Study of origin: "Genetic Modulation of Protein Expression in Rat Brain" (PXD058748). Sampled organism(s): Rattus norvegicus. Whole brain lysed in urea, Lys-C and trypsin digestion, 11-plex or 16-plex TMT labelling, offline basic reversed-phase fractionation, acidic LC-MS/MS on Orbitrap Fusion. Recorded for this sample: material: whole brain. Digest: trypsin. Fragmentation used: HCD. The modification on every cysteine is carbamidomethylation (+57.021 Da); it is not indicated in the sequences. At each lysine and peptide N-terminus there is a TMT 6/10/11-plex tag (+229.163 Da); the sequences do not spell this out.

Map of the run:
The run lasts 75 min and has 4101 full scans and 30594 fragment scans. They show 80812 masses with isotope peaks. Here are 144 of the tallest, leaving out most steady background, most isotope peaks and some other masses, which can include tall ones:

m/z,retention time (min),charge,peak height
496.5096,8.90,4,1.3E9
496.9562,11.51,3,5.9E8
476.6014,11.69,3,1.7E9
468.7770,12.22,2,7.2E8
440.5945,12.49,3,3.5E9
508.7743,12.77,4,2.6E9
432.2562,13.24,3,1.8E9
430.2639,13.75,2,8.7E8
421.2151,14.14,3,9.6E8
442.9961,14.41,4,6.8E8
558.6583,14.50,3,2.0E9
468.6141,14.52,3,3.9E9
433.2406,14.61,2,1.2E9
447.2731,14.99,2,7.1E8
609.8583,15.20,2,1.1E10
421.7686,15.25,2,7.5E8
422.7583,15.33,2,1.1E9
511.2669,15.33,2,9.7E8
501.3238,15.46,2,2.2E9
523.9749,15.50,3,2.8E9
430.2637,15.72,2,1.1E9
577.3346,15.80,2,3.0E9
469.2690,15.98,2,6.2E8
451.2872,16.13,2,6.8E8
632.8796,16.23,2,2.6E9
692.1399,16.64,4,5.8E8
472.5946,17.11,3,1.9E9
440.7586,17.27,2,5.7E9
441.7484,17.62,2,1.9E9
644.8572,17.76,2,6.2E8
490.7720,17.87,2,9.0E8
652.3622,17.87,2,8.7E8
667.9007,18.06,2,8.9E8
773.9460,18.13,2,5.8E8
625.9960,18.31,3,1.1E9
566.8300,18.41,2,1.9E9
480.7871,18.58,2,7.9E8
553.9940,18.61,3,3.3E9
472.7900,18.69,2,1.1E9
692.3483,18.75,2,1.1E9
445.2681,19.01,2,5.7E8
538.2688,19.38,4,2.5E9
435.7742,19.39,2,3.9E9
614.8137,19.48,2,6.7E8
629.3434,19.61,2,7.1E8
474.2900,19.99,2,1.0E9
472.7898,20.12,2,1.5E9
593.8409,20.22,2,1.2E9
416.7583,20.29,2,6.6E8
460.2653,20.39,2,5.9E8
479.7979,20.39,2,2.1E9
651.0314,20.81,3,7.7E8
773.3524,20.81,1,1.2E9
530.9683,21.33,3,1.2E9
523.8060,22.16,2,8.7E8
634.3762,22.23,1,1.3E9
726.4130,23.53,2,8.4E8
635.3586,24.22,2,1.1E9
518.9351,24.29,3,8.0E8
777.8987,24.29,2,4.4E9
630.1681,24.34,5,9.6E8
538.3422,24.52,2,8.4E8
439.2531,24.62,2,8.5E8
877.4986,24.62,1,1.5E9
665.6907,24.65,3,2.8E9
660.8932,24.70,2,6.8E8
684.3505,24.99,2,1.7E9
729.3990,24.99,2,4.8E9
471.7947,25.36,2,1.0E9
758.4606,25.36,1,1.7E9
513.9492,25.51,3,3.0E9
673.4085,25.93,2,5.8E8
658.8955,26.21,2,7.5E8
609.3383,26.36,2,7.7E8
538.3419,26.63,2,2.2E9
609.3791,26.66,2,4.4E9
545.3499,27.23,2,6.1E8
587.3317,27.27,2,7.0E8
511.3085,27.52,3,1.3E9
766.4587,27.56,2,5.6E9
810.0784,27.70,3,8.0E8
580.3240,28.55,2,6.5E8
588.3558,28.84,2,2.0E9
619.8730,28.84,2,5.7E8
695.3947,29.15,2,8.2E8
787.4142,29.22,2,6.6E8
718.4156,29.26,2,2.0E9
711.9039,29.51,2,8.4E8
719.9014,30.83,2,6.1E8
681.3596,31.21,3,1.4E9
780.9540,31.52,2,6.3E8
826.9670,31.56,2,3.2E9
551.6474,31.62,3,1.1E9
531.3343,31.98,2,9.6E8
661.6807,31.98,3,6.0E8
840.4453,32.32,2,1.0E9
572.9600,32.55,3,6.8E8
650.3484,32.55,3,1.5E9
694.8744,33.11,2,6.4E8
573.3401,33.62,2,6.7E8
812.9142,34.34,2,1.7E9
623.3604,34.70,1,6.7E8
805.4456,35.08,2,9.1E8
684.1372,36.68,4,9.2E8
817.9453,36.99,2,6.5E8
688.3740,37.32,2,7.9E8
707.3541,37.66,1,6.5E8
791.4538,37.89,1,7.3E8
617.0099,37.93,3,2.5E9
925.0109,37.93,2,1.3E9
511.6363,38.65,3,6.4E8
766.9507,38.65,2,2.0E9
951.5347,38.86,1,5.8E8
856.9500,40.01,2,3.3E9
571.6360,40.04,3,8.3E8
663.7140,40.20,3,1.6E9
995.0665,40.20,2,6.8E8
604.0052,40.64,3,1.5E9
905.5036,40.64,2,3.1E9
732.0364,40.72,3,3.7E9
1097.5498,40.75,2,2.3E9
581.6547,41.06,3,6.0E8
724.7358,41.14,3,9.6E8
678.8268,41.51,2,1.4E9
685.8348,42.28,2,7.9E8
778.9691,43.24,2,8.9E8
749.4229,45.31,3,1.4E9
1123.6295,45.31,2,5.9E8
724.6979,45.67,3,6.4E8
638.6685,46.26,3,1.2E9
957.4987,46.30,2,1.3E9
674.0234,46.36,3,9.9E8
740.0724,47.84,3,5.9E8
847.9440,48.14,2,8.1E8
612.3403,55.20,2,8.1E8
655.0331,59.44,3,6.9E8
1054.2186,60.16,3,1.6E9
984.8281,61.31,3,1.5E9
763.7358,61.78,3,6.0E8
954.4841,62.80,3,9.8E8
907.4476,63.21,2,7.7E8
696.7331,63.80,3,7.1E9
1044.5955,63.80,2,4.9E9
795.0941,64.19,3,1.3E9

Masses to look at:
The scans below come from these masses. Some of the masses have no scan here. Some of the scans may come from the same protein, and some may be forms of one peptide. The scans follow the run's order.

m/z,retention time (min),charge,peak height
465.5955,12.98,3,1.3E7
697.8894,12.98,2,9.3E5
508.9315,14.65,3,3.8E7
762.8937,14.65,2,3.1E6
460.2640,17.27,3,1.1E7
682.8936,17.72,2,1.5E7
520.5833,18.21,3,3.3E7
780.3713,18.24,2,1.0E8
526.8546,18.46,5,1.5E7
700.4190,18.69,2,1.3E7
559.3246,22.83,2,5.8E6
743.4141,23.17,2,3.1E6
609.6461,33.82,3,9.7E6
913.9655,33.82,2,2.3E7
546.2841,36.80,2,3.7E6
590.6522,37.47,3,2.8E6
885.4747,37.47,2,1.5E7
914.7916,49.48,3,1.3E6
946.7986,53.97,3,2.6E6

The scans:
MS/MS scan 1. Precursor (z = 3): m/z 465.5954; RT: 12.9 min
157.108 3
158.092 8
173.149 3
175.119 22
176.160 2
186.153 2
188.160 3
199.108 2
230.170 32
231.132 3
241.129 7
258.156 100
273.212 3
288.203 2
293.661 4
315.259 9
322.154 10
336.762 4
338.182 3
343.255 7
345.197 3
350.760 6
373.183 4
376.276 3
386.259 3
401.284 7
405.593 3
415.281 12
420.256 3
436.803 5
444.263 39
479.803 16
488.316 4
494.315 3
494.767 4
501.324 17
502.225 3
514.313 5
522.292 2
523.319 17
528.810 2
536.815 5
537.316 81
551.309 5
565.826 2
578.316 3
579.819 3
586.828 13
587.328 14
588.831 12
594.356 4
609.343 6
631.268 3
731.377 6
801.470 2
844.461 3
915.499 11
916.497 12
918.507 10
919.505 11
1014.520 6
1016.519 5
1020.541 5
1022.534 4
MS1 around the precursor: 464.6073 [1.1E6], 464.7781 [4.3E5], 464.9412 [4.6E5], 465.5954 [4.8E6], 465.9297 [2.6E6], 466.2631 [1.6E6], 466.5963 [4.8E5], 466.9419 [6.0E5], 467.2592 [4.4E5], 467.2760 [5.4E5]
Proposed sequence: IKEEDM(+15.99)R
Assignment confidence: very high
Source protein: Ubiquitin carboxyl-terminal hydrolase 32 (Usp32, A0A8I6A5X2)
Peaks accounted for: 175.119 -> y1; 322.154 -> y2; 343.255 -> b1; 350.760 -> b2++; 415.281 -> b3++; 479.803 -> b4++; 537.316 -> b5++; 157.108 -> y1-H2O; 158.092 -> y1-NH3; 258.156 -> y2-CH4SO; 373.183 -> y3-CH4SO; 502.225 -> y4-CH4SO; 631.268 -> y5-CH4SO; 315.259 -> a1; 444.263 -> precursor-CH4SO+++; 731.377 -> internal-KEED; 230.170 -> cleaved tag

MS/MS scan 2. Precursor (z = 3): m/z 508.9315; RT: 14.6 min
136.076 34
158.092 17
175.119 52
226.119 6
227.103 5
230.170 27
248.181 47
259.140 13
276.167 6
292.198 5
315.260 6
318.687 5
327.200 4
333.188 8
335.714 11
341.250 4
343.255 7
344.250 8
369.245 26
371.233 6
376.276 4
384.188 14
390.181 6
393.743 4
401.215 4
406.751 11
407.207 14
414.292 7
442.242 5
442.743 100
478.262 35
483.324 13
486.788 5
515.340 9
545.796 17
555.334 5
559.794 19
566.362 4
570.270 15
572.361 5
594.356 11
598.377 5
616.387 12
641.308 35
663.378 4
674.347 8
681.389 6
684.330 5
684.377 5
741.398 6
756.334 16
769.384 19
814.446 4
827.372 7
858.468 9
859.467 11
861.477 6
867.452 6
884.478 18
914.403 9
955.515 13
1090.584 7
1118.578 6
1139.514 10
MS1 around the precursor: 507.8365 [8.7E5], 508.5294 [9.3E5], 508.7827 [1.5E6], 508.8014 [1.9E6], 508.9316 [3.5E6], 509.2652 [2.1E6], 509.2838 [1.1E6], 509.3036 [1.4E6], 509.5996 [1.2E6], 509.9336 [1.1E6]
Proposed sequence: RPQSADAYMTR
Assignment confidence: very high
Source protein: WD repeat domain 47 (Wdr47, G3V9M3)
Peaks accounted for: 175.119 -> y1; 276.167 -> y2; 407.207 -> y3; 570.270 -> y4; 641.308 -> y5; 756.334 -> y6; 827.372 -> y7; 914.403 -> y8; 1139.514 -> y10; 483.324 -> b2; 884.478 -> b6; 442.743 -> b6++; 955.515 -> b7; 478.262 -> b7++; 1118.578 -> b8; 559.794 -> b8++; 158.092 -> y1-NH3; 259.140 -> y2-NH3; 390.181 -> y3-NH3; 594.356 -> b3-NH3; 681.389 -> b4-NH3; 867.452 -> b6-NH3; 1090.584 -> a8; 226.119 -> internal-PQ; 384.188 -> internal-PQSA; 136.076 -> imm Y; 230.170 -> cleaved tag

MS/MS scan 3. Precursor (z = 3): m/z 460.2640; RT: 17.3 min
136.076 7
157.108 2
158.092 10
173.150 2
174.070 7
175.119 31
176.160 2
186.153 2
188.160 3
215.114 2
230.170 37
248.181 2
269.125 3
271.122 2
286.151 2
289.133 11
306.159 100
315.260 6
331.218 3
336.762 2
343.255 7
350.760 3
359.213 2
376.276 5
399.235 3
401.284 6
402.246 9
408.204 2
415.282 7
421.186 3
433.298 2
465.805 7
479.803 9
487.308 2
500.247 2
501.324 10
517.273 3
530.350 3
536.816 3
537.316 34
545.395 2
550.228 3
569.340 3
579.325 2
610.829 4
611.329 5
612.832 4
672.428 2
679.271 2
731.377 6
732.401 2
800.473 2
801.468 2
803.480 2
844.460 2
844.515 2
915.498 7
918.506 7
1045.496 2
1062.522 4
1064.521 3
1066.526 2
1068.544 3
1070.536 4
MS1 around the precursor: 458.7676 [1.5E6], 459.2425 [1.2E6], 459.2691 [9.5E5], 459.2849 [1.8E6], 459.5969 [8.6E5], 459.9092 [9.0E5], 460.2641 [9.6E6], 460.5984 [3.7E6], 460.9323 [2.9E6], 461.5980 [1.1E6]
Compared with scan 1, the neutral mass is about 15.99 Da lighter. The peaks in common include scan 1's b1, b2++, b3++, b4++, b5++ and y1. Moved by the same mass: scan 1's y2 to 306.159.
Proposed sequence: IKEEDMR
Assignment confidence: very high
Source protein: Ubiquitin carboxyl-terminal hydrolase 32 (Usp32, A0A8I6A5X2)
Peaks accounted for: 175.119 -> y1; 306.159 -> y2; 421.186 -> y3; 550.228 -> y4; 679.271 -> y5; 343.255 -> b1; 350.760 -> b2++; 415.282 -> b3++; 479.803 -> b4++; 537.316 -> b5++; 157.108 -> y1-H2O; 158.092 -> y1-NH3; 289.133 -> y2-NH3; 315.260 -> a1; 487.308 -> internal-KE; 731.377 -> internal-KEED; 230.170 -> cleaved tag

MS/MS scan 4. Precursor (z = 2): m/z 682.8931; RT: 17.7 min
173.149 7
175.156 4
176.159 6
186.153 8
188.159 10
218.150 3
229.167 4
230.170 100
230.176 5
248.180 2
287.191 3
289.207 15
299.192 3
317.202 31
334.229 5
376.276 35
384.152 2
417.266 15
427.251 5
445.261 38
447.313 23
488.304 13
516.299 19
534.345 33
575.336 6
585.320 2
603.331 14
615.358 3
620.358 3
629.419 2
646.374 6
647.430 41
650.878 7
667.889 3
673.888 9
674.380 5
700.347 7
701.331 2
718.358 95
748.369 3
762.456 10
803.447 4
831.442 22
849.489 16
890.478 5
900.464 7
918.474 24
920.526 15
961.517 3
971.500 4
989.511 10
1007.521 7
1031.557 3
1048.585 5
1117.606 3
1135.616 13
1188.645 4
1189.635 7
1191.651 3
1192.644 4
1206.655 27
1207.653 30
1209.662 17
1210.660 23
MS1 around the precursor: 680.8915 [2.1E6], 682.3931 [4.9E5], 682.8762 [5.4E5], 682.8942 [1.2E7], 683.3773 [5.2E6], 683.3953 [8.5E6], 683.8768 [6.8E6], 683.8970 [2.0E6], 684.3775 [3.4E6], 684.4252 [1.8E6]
Proposed sequence: SQASDLSAK
Assignment confidence: very high
Source protein: Arf-GAP with SH3 domain, ANK repeat and PH domain-containing protein 1 (Asap1, Q1AAU6)
Peaks accounted for: 376.276 -> y1; 447.313 -> y2; 534.345 -> y3; 647.430 -> y4; 762.456 -> y5; 849.489 -> y6; 920.526 -> y7; 1048.585 -> y8; 317.202 -> b1; 445.261 -> b2; 516.299 -> b3; 603.331 -> b4; 718.358 -> b5; 831.442 -> b6; 918.474 -> b7; 989.511 -> b8; 629.419 -> y4-H2O; 1031.557 -> y8-NH3; 427.251 -> b2-H2O; 585.320 -> b4-H2O; 700.347 -> b5-H2O; 701.331 -> b5-NH3; 900.464 -> b7-H2O; 971.500 -> b8-H2O; 289.207 -> a1; 417.266 -> a2; 488.304 -> a3; 575.336 -> a4; 803.447 -> a6; 890.478 -> a7; 961.517 -> a8; 673.888 -> precursor-H2O++; 674.380 -> precursor-NH3++; 230.170 -> cleaved tag

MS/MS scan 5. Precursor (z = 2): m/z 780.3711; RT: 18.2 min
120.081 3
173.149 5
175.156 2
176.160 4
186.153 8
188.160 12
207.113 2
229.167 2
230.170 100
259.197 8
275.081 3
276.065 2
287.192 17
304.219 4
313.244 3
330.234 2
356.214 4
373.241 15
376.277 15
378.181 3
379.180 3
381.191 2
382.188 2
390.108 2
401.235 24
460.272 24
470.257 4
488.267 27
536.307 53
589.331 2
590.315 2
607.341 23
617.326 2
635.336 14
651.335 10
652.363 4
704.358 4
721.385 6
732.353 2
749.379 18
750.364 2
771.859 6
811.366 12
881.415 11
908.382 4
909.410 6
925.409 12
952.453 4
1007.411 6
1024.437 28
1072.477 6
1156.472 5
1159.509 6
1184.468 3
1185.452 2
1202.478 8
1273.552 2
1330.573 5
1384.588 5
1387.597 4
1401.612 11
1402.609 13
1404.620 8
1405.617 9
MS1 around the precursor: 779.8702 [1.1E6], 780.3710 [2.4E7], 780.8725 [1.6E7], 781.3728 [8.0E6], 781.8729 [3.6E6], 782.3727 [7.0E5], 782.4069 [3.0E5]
Proposed sequence: GNSFNCDCK
Assignment confidence: very high
Source protein: Leucine-rich glioma-inactivated protein 1 (Lgi1, Q8K4Y5)
Peaks accounted for: 376.277 -> y1; 536.307 -> y2; 651.335 -> y3; 811.366 -> y4; 925.409 -> y5; 1072.477 -> y6; 1159.509 -> y7; 1273.552 -> y8; 287.192 -> b1; 401.235 -> b2; 488.267 -> b3; 635.336 -> b4; 749.379 -> b5; 909.410 -> b6; 1024.437 -> b7; 1184.468 -> b8; 908.382 -> y5-NH3; 470.257 -> b3-H2O; 617.326 -> b4-H2O; 732.353 -> b5-NH3; 1007.411 -> b7-NH3; 259.197 -> a1; 373.241 -> a2; 460.272 -> a3; 607.341 -> a4; 721.385 -> a5; 881.415 -> a6; 1156.472 -> a8; 771.859 -> precursor-NH3++; 275.081 -> internal-NC; 276.065 -> internal-CD; 390.108 -> internal-NCD; 120.081 -> imm F; 230.170 -> cleaved tag

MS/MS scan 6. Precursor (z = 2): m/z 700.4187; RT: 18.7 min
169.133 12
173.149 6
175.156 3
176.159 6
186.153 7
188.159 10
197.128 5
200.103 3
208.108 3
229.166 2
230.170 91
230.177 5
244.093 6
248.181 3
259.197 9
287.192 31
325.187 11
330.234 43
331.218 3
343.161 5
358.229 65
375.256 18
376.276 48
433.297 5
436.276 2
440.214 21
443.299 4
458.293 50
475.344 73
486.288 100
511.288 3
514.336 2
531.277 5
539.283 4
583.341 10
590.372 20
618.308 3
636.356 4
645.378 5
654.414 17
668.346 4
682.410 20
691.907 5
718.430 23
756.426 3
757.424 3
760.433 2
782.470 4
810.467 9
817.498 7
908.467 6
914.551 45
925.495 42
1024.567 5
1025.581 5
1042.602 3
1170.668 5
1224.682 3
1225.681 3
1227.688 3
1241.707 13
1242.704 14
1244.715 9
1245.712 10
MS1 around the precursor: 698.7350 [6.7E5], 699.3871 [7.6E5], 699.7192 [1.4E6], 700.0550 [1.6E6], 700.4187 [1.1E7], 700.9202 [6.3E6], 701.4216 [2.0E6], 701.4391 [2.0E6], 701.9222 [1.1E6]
Proposed sequence: GAQPVQDVK
Assignment confidence: very high
Source protein: Rab9 effector protein with kelch motifs (Rabepk, Q4V8F4)
Peaks accounted for: 376.276 -> y1; 475.344 -> y2; 590.372 -> y3; 718.430 -> y4; 817.498 -> y5; 914.551 -> y6; 1042.602 -> y7; 287.192 -> b1; 358.229 -> b2; 486.288 -> b3; 583.341 -> b4; 682.410 -> b5; 810.467 -> b6; 925.495 -> b7; 1024.567 -> b8; 1025.581 -> y7-NH3; 908.467 -> b7-NH3; 259.197 -> a1; 330.234 -> a2; 458.293 -> a3; 654.414 -> a5; 782.470 -> a6; 691.907 -> precursor-NH3++; 169.133 -> internal-PV-CO; 197.128 -> internal-PV; 200.103 -> internal-AQ; 244.093 -> internal-QD; 325.187 -> internal-QPV; 343.161 -> internal-VQD; 440.214 -> internal-PVQD; 539.283 -> internal-PVQDV; 230.170 -> cleaved tag

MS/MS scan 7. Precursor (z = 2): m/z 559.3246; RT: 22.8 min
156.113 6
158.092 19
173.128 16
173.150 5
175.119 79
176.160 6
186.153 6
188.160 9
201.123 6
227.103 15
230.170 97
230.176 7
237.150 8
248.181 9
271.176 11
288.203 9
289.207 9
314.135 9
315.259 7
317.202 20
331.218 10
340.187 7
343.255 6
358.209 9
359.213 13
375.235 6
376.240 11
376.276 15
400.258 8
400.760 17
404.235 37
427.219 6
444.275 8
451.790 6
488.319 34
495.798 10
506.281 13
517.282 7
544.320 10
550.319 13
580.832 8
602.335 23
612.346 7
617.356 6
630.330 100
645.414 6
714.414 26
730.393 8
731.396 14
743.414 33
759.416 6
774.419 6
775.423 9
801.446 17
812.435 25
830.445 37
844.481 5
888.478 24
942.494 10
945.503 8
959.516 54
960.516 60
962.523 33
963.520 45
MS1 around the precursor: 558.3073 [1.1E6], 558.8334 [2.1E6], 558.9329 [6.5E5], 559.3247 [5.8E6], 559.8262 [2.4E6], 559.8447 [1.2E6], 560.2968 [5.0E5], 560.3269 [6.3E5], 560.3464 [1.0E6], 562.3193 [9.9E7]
Proposed sequence: SSPEISLR
Assignment confidence: very high
Source protein: Similar to CG31653-PA, isoform CRA_a (Bltp3b, A6IFS5)
Peaks accounted for: 175.119 -> y1; 288.203 -> y2; 375.235 -> y3; 488.319 -> y4; 617.356 -> y5; 714.414 -> y6; 801.446 -> y7; 317.202 -> b1; 404.235 -> b2; 630.330 -> b4; 743.414 -> b5; 830.445 -> b6; 158.092 -> y1-NH3; 271.176 -> y2-NH3; 358.209 -> y3-NH3; 812.435 -> b6-H2O; 289.207 -> a1; 376.240 -> a2; 602.335 -> a4; 550.319 -> precursor-H2O++; 173.128 -> internal-IS-CO; 201.123 -> internal-IS; 227.103 -> internal-PE; 314.135 -> internal-SPE; 340.187 -> internal-PEI; 427.219 -> internal-SPEI; 230.170 -> cleaved tag

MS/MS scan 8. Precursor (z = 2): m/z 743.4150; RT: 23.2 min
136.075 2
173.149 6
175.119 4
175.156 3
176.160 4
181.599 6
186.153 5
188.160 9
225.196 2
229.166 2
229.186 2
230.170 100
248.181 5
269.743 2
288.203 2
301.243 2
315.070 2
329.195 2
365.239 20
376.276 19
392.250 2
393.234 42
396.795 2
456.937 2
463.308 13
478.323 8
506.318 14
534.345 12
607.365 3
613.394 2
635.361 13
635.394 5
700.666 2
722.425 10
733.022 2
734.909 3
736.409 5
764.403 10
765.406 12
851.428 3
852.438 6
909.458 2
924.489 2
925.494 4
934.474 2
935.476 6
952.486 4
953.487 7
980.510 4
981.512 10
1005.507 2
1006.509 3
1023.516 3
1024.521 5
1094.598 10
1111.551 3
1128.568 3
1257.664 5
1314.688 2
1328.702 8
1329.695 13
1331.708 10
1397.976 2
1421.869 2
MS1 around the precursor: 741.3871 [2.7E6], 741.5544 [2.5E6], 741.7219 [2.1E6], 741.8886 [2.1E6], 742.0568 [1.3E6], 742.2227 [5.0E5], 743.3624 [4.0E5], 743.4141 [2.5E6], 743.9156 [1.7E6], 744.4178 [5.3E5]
Proposed sequence: YIEESTASK
Assignment confidence: very high
Source protein: Mitochondrial proton/calcium exchanger protein (Letm1, Q5XIN6)
Peaks accounted for: 376.276 -> y1; 463.308 -> y2; 534.345 -> y3; 635.394 -> y4; 722.425 -> y5; 980.510 -> y7; 393.234 -> b1; 506.318 -> b2; 635.361 -> b3; 764.403 -> b4; 851.428 -> b5; 952.486 -> b6; 1023.516 -> b7; 934.474 -> b6-H2O; 1005.507 -> b7-H2O; 365.239 -> a1; 478.323 -> a2; 607.365 -> a3; 736.409 -> a4; 924.489 -> a6; 136.075 -> imm Y; 230.170 -> cleaved tag

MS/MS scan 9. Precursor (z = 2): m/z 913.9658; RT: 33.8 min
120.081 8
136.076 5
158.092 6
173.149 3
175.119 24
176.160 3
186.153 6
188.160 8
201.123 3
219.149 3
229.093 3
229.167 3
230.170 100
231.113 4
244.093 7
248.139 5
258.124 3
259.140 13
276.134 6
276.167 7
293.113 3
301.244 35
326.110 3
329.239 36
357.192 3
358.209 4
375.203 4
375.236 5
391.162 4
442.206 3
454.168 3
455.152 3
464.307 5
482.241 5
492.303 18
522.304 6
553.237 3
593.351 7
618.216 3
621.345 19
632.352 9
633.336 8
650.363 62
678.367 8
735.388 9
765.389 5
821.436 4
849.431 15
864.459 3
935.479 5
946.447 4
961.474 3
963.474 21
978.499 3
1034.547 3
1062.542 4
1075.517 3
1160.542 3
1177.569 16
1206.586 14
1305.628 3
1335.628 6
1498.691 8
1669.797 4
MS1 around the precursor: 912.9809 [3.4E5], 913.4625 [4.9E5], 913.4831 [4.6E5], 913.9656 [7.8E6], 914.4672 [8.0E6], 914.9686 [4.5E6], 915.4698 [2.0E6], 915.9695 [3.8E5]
Proposed sequence: VYEGGNNVDQFVTR
Assignment confidence: very high
Source protein: N-terminal EF-hand calcium-binding protein 2 (Necab2, F1LQY6)
Peaks accounted for: 175.119 -> y1; 276.167 -> y2; 375.236 -> y3; 522.304 -> y4; 650.363 -> y5; 765.389 -> y6; 864.459 -> y7; 978.499 -> y8; 1206.586 -> y11; 1335.628 -> y12; 1498.691 -> y13; 329.239 -> b1; 492.303 -> b2; 621.345 -> b3; 678.367 -> b4; 735.388 -> b5; 849.431 -> b6; 963.474 -> b7; 1062.542 -> b8; 1177.569 -> b9; 1305.628 -> b10; 158.092 -> y1-NH3; 259.140 -> y2-NH3; 358.209 -> y3-NH3; 632.352 -> y5-H2O; 633.336 -> y5-NH3; 961.474 -> y8-NH3; 1075.517 -> y9-NH3; 946.447 -> b7-NH3; 1160.542 -> b9-NH3; 301.244 -> a1; 464.307 -> a2; 593.351 -> a3; 821.436 -> a6; 935.479 -> a7; 1034.547 -> a8; 201.123 -> internal-VT; 229.093 -> internal-NN; 244.093 -> internal-DQ; 248.139 -> internal-QF-CO; 276.134 -> internal-QF; 293.113 -> internal-YE; 375.203 -> internal-QFV; 391.162 -> internal-DQF; 120.081 -> imm F; 136.076 -> imm Y; 230.170 -> cleaved tag

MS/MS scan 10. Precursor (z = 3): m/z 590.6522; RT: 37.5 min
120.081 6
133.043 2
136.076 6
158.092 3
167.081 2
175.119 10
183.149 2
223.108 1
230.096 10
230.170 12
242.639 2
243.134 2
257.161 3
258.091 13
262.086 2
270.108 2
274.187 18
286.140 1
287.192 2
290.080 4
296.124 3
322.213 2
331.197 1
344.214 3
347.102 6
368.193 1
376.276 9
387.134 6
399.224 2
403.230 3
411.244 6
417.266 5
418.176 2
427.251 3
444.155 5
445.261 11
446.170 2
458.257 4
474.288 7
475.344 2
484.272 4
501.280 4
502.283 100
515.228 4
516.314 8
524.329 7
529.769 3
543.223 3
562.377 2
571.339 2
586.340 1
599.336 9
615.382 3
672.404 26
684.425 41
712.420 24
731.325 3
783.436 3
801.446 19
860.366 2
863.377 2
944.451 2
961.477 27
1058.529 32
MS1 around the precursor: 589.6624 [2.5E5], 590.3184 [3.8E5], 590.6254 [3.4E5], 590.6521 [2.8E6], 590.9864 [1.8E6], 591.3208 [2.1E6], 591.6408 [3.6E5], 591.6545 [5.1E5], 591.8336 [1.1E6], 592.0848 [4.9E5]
Proposed sequence: GGTGPLPCEGVLEVR
Assignment confidence: very high
Source protein: RalA-binding protein 1 (Ralbp1, Q62796)
Peaks accounted for: 175.119 -> y1; 274.187 -> y2; 403.230 -> y3; 516.314 -> y4; 615.382 -> y5; 672.404 -> y6; 801.446 -> y7; 961.477 -> y8; 1058.529 -> y9; 529.769 -> y9++; 287.192 -> b1; 344.214 -> b2; 445.261 -> b3; 502.283 -> b4; 599.336 -> b5; 712.420 -> b6; 158.092 -> y1-NH3; 257.161 -> y2-NH3; 783.436 -> y7-H2O; 944.451 -> y8-NH3; 427.251 -> b3-H2O; 484.272 -> b4-H2O; 417.266 -> a3; 474.288 -> a4; 571.339 -> a5; 684.425 -> a6; 230.096 -> internal-PC-CO; 243.134 -> internal-LE; 258.091 -> internal-PC; 262.086 -> internal-CE-CO; 286.140 -> internal-EGV; 290.080 -> internal-CE; 347.102 -> internal-CEG; 387.134 -> internal-PCE; 399.224 -> internal-EGVL; 444.155 -> internal-PCEG; 446.170 -> internal-CEGV; 543.223 -> internal-PCEGV; 133.043 -> imm C(cam); 230.170 -> cleaved tag

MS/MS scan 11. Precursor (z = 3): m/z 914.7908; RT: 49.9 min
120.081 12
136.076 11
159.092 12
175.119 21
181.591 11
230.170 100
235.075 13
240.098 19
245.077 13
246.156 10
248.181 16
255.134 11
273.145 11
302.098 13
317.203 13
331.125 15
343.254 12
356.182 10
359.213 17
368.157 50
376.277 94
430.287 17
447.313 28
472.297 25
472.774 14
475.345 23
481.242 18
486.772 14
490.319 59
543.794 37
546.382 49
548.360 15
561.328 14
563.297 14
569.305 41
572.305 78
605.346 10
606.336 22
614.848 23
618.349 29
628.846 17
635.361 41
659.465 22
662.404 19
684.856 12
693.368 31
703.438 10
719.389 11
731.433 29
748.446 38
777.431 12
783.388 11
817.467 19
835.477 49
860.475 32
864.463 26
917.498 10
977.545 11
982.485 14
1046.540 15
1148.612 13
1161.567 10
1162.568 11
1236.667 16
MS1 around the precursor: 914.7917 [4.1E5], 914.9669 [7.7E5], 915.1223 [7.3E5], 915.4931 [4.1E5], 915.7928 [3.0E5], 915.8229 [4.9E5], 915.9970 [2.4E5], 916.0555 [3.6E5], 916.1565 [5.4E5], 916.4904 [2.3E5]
Proposed sequence: SIMGLEGEDEGAISM(+15.99)LSDNTAK
Assignment confidence: very high
Source protein: Sec1 family domain-containing protein 1 (Scfd1, Q62991)
Peaks accounted for: 376.277 -> y1; 447.313 -> y2; 548.360 -> y3; 662.404 -> y4; 777.431 -> y5; 864.463 -> y6; 977.545 -> y7; 317.203 -> b1; 430.287 -> b2; 561.328 -> b3; 618.349 -> b4; 731.433 -> b5; 860.475 -> b6; 917.498 -> b7; 1046.540 -> b8; 1161.567 -> b9; 703.438 -> a5; 302.098 -> internal-GED; 331.125 -> internal-DNT; 230.170 -> cleaved tag; 1162.568 -> b9 isotope

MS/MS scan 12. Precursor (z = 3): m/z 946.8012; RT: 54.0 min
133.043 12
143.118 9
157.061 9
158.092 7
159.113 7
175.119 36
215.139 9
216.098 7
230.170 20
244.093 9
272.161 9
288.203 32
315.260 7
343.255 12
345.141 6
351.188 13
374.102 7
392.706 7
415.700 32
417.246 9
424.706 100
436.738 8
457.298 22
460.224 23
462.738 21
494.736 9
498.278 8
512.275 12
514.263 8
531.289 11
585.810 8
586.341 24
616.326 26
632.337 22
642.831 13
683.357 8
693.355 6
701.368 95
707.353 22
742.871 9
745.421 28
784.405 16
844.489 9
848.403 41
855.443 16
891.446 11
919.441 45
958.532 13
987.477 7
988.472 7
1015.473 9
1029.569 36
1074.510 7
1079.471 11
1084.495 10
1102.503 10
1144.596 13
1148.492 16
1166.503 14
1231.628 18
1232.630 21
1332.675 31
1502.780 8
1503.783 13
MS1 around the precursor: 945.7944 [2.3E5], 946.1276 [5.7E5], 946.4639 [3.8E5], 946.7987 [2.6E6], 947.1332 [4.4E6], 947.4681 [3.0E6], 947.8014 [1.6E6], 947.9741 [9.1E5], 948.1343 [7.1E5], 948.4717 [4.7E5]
Proposed sequence: LNEDM(+15.99)ACSVAGITSDANVLTNELR
Assignment confidence: very high
Source protein: Proteasome subunit alpha type-4 (Psma4, P21670)
Peaks accounted for: 175.119 -> y1; 288.203 -> y2; 417.246 -> y3; 531.289 -> y4; 632.337 -> y5; 745.421 -> y6; 844.489 -> y7; 958.532 -> y8; 1029.569 -> y9; 1144.596 -> y10; 1231.628 -> y11; 1332.675 -> y12; 1502.780 -> y14; 343.255 -> b1; 457.298 -> b2; 586.341 -> b3; 701.368 -> b4; 848.403 -> b5; 919.441 -> b6; 1079.471 -> b7; 1166.503 -> b8; 158.092 -> y1-NH3; 514.263 -> y4-NH3; 987.477 -> y19-NH3++; 683.357 -> b4-H2O; 784.405 -> b5-CH4SO; 855.443 -> b6-CH4SO; 1015.473 -> b7-CH4SO; 1102.503 -> b8-CH4SO; 1148.492 -> b8-H2O; 315.260 -> a1; 891.446 -> a6; 215.139 -> internal-IT; 216.098 -> internal-TN; 244.093 -> internal-NE; 272.161 -> internal-GIT; 345.141 -> internal-TNE; 133.043 -> imm C(cam); 230.170 -> cleaved tag; 1232.630 -> y11 isotope; 1503.783 -> y14 isotope

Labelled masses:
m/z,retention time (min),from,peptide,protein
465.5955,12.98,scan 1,IKEEDM(+15.99)R,Usp32
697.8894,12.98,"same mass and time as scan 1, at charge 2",IKEEDM(+15.99)R,Usp32
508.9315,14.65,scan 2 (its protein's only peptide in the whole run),RPQSADAYMTR,Wdr47 (rests on one peptide)
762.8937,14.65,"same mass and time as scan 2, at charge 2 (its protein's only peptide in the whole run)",RPQSADAYMTR,Wdr47 (rests on one peptide)
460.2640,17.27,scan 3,IKEEDMR,Usp32
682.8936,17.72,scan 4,SQASDLSAK,Asap1
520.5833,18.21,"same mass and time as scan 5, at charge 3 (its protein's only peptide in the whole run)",GNSFNCDCK,Lgi1 (rests on one peptide)
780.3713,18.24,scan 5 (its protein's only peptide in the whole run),GNSFNCDCK,Lgi1 (rests on one peptide)
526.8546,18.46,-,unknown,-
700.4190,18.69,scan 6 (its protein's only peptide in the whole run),GAQPVQDVK,Rabepk (rests on one peptide)
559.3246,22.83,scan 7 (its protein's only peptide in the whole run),SSPEISLR,Bltp3b (rests on one peptide)
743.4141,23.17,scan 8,YIEESTASK,Letm1
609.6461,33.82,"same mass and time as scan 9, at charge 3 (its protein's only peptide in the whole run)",VYEGGNNVDQFVTR,Necab2 (rests on one peptide)
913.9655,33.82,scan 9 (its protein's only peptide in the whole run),VYEGGNNVDQFVTR,Necab2 (rests on one peptide)
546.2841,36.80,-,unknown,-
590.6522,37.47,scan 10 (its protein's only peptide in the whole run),GGTGPLPCEGVLEVR,Ralbp1 (rests on one peptide)
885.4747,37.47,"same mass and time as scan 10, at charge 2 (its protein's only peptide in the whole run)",GGTGPLPCEGVLEVR,Ralbp1 (rests on one peptide)
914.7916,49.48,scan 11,SIMGLEGEDEGAISM(+15.99)LSDNTAK,Scfd1
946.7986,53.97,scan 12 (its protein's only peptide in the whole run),LNEDM(+15.99)ACSVAGITSDANVLTNELR,Psma4 (rests on one peptide)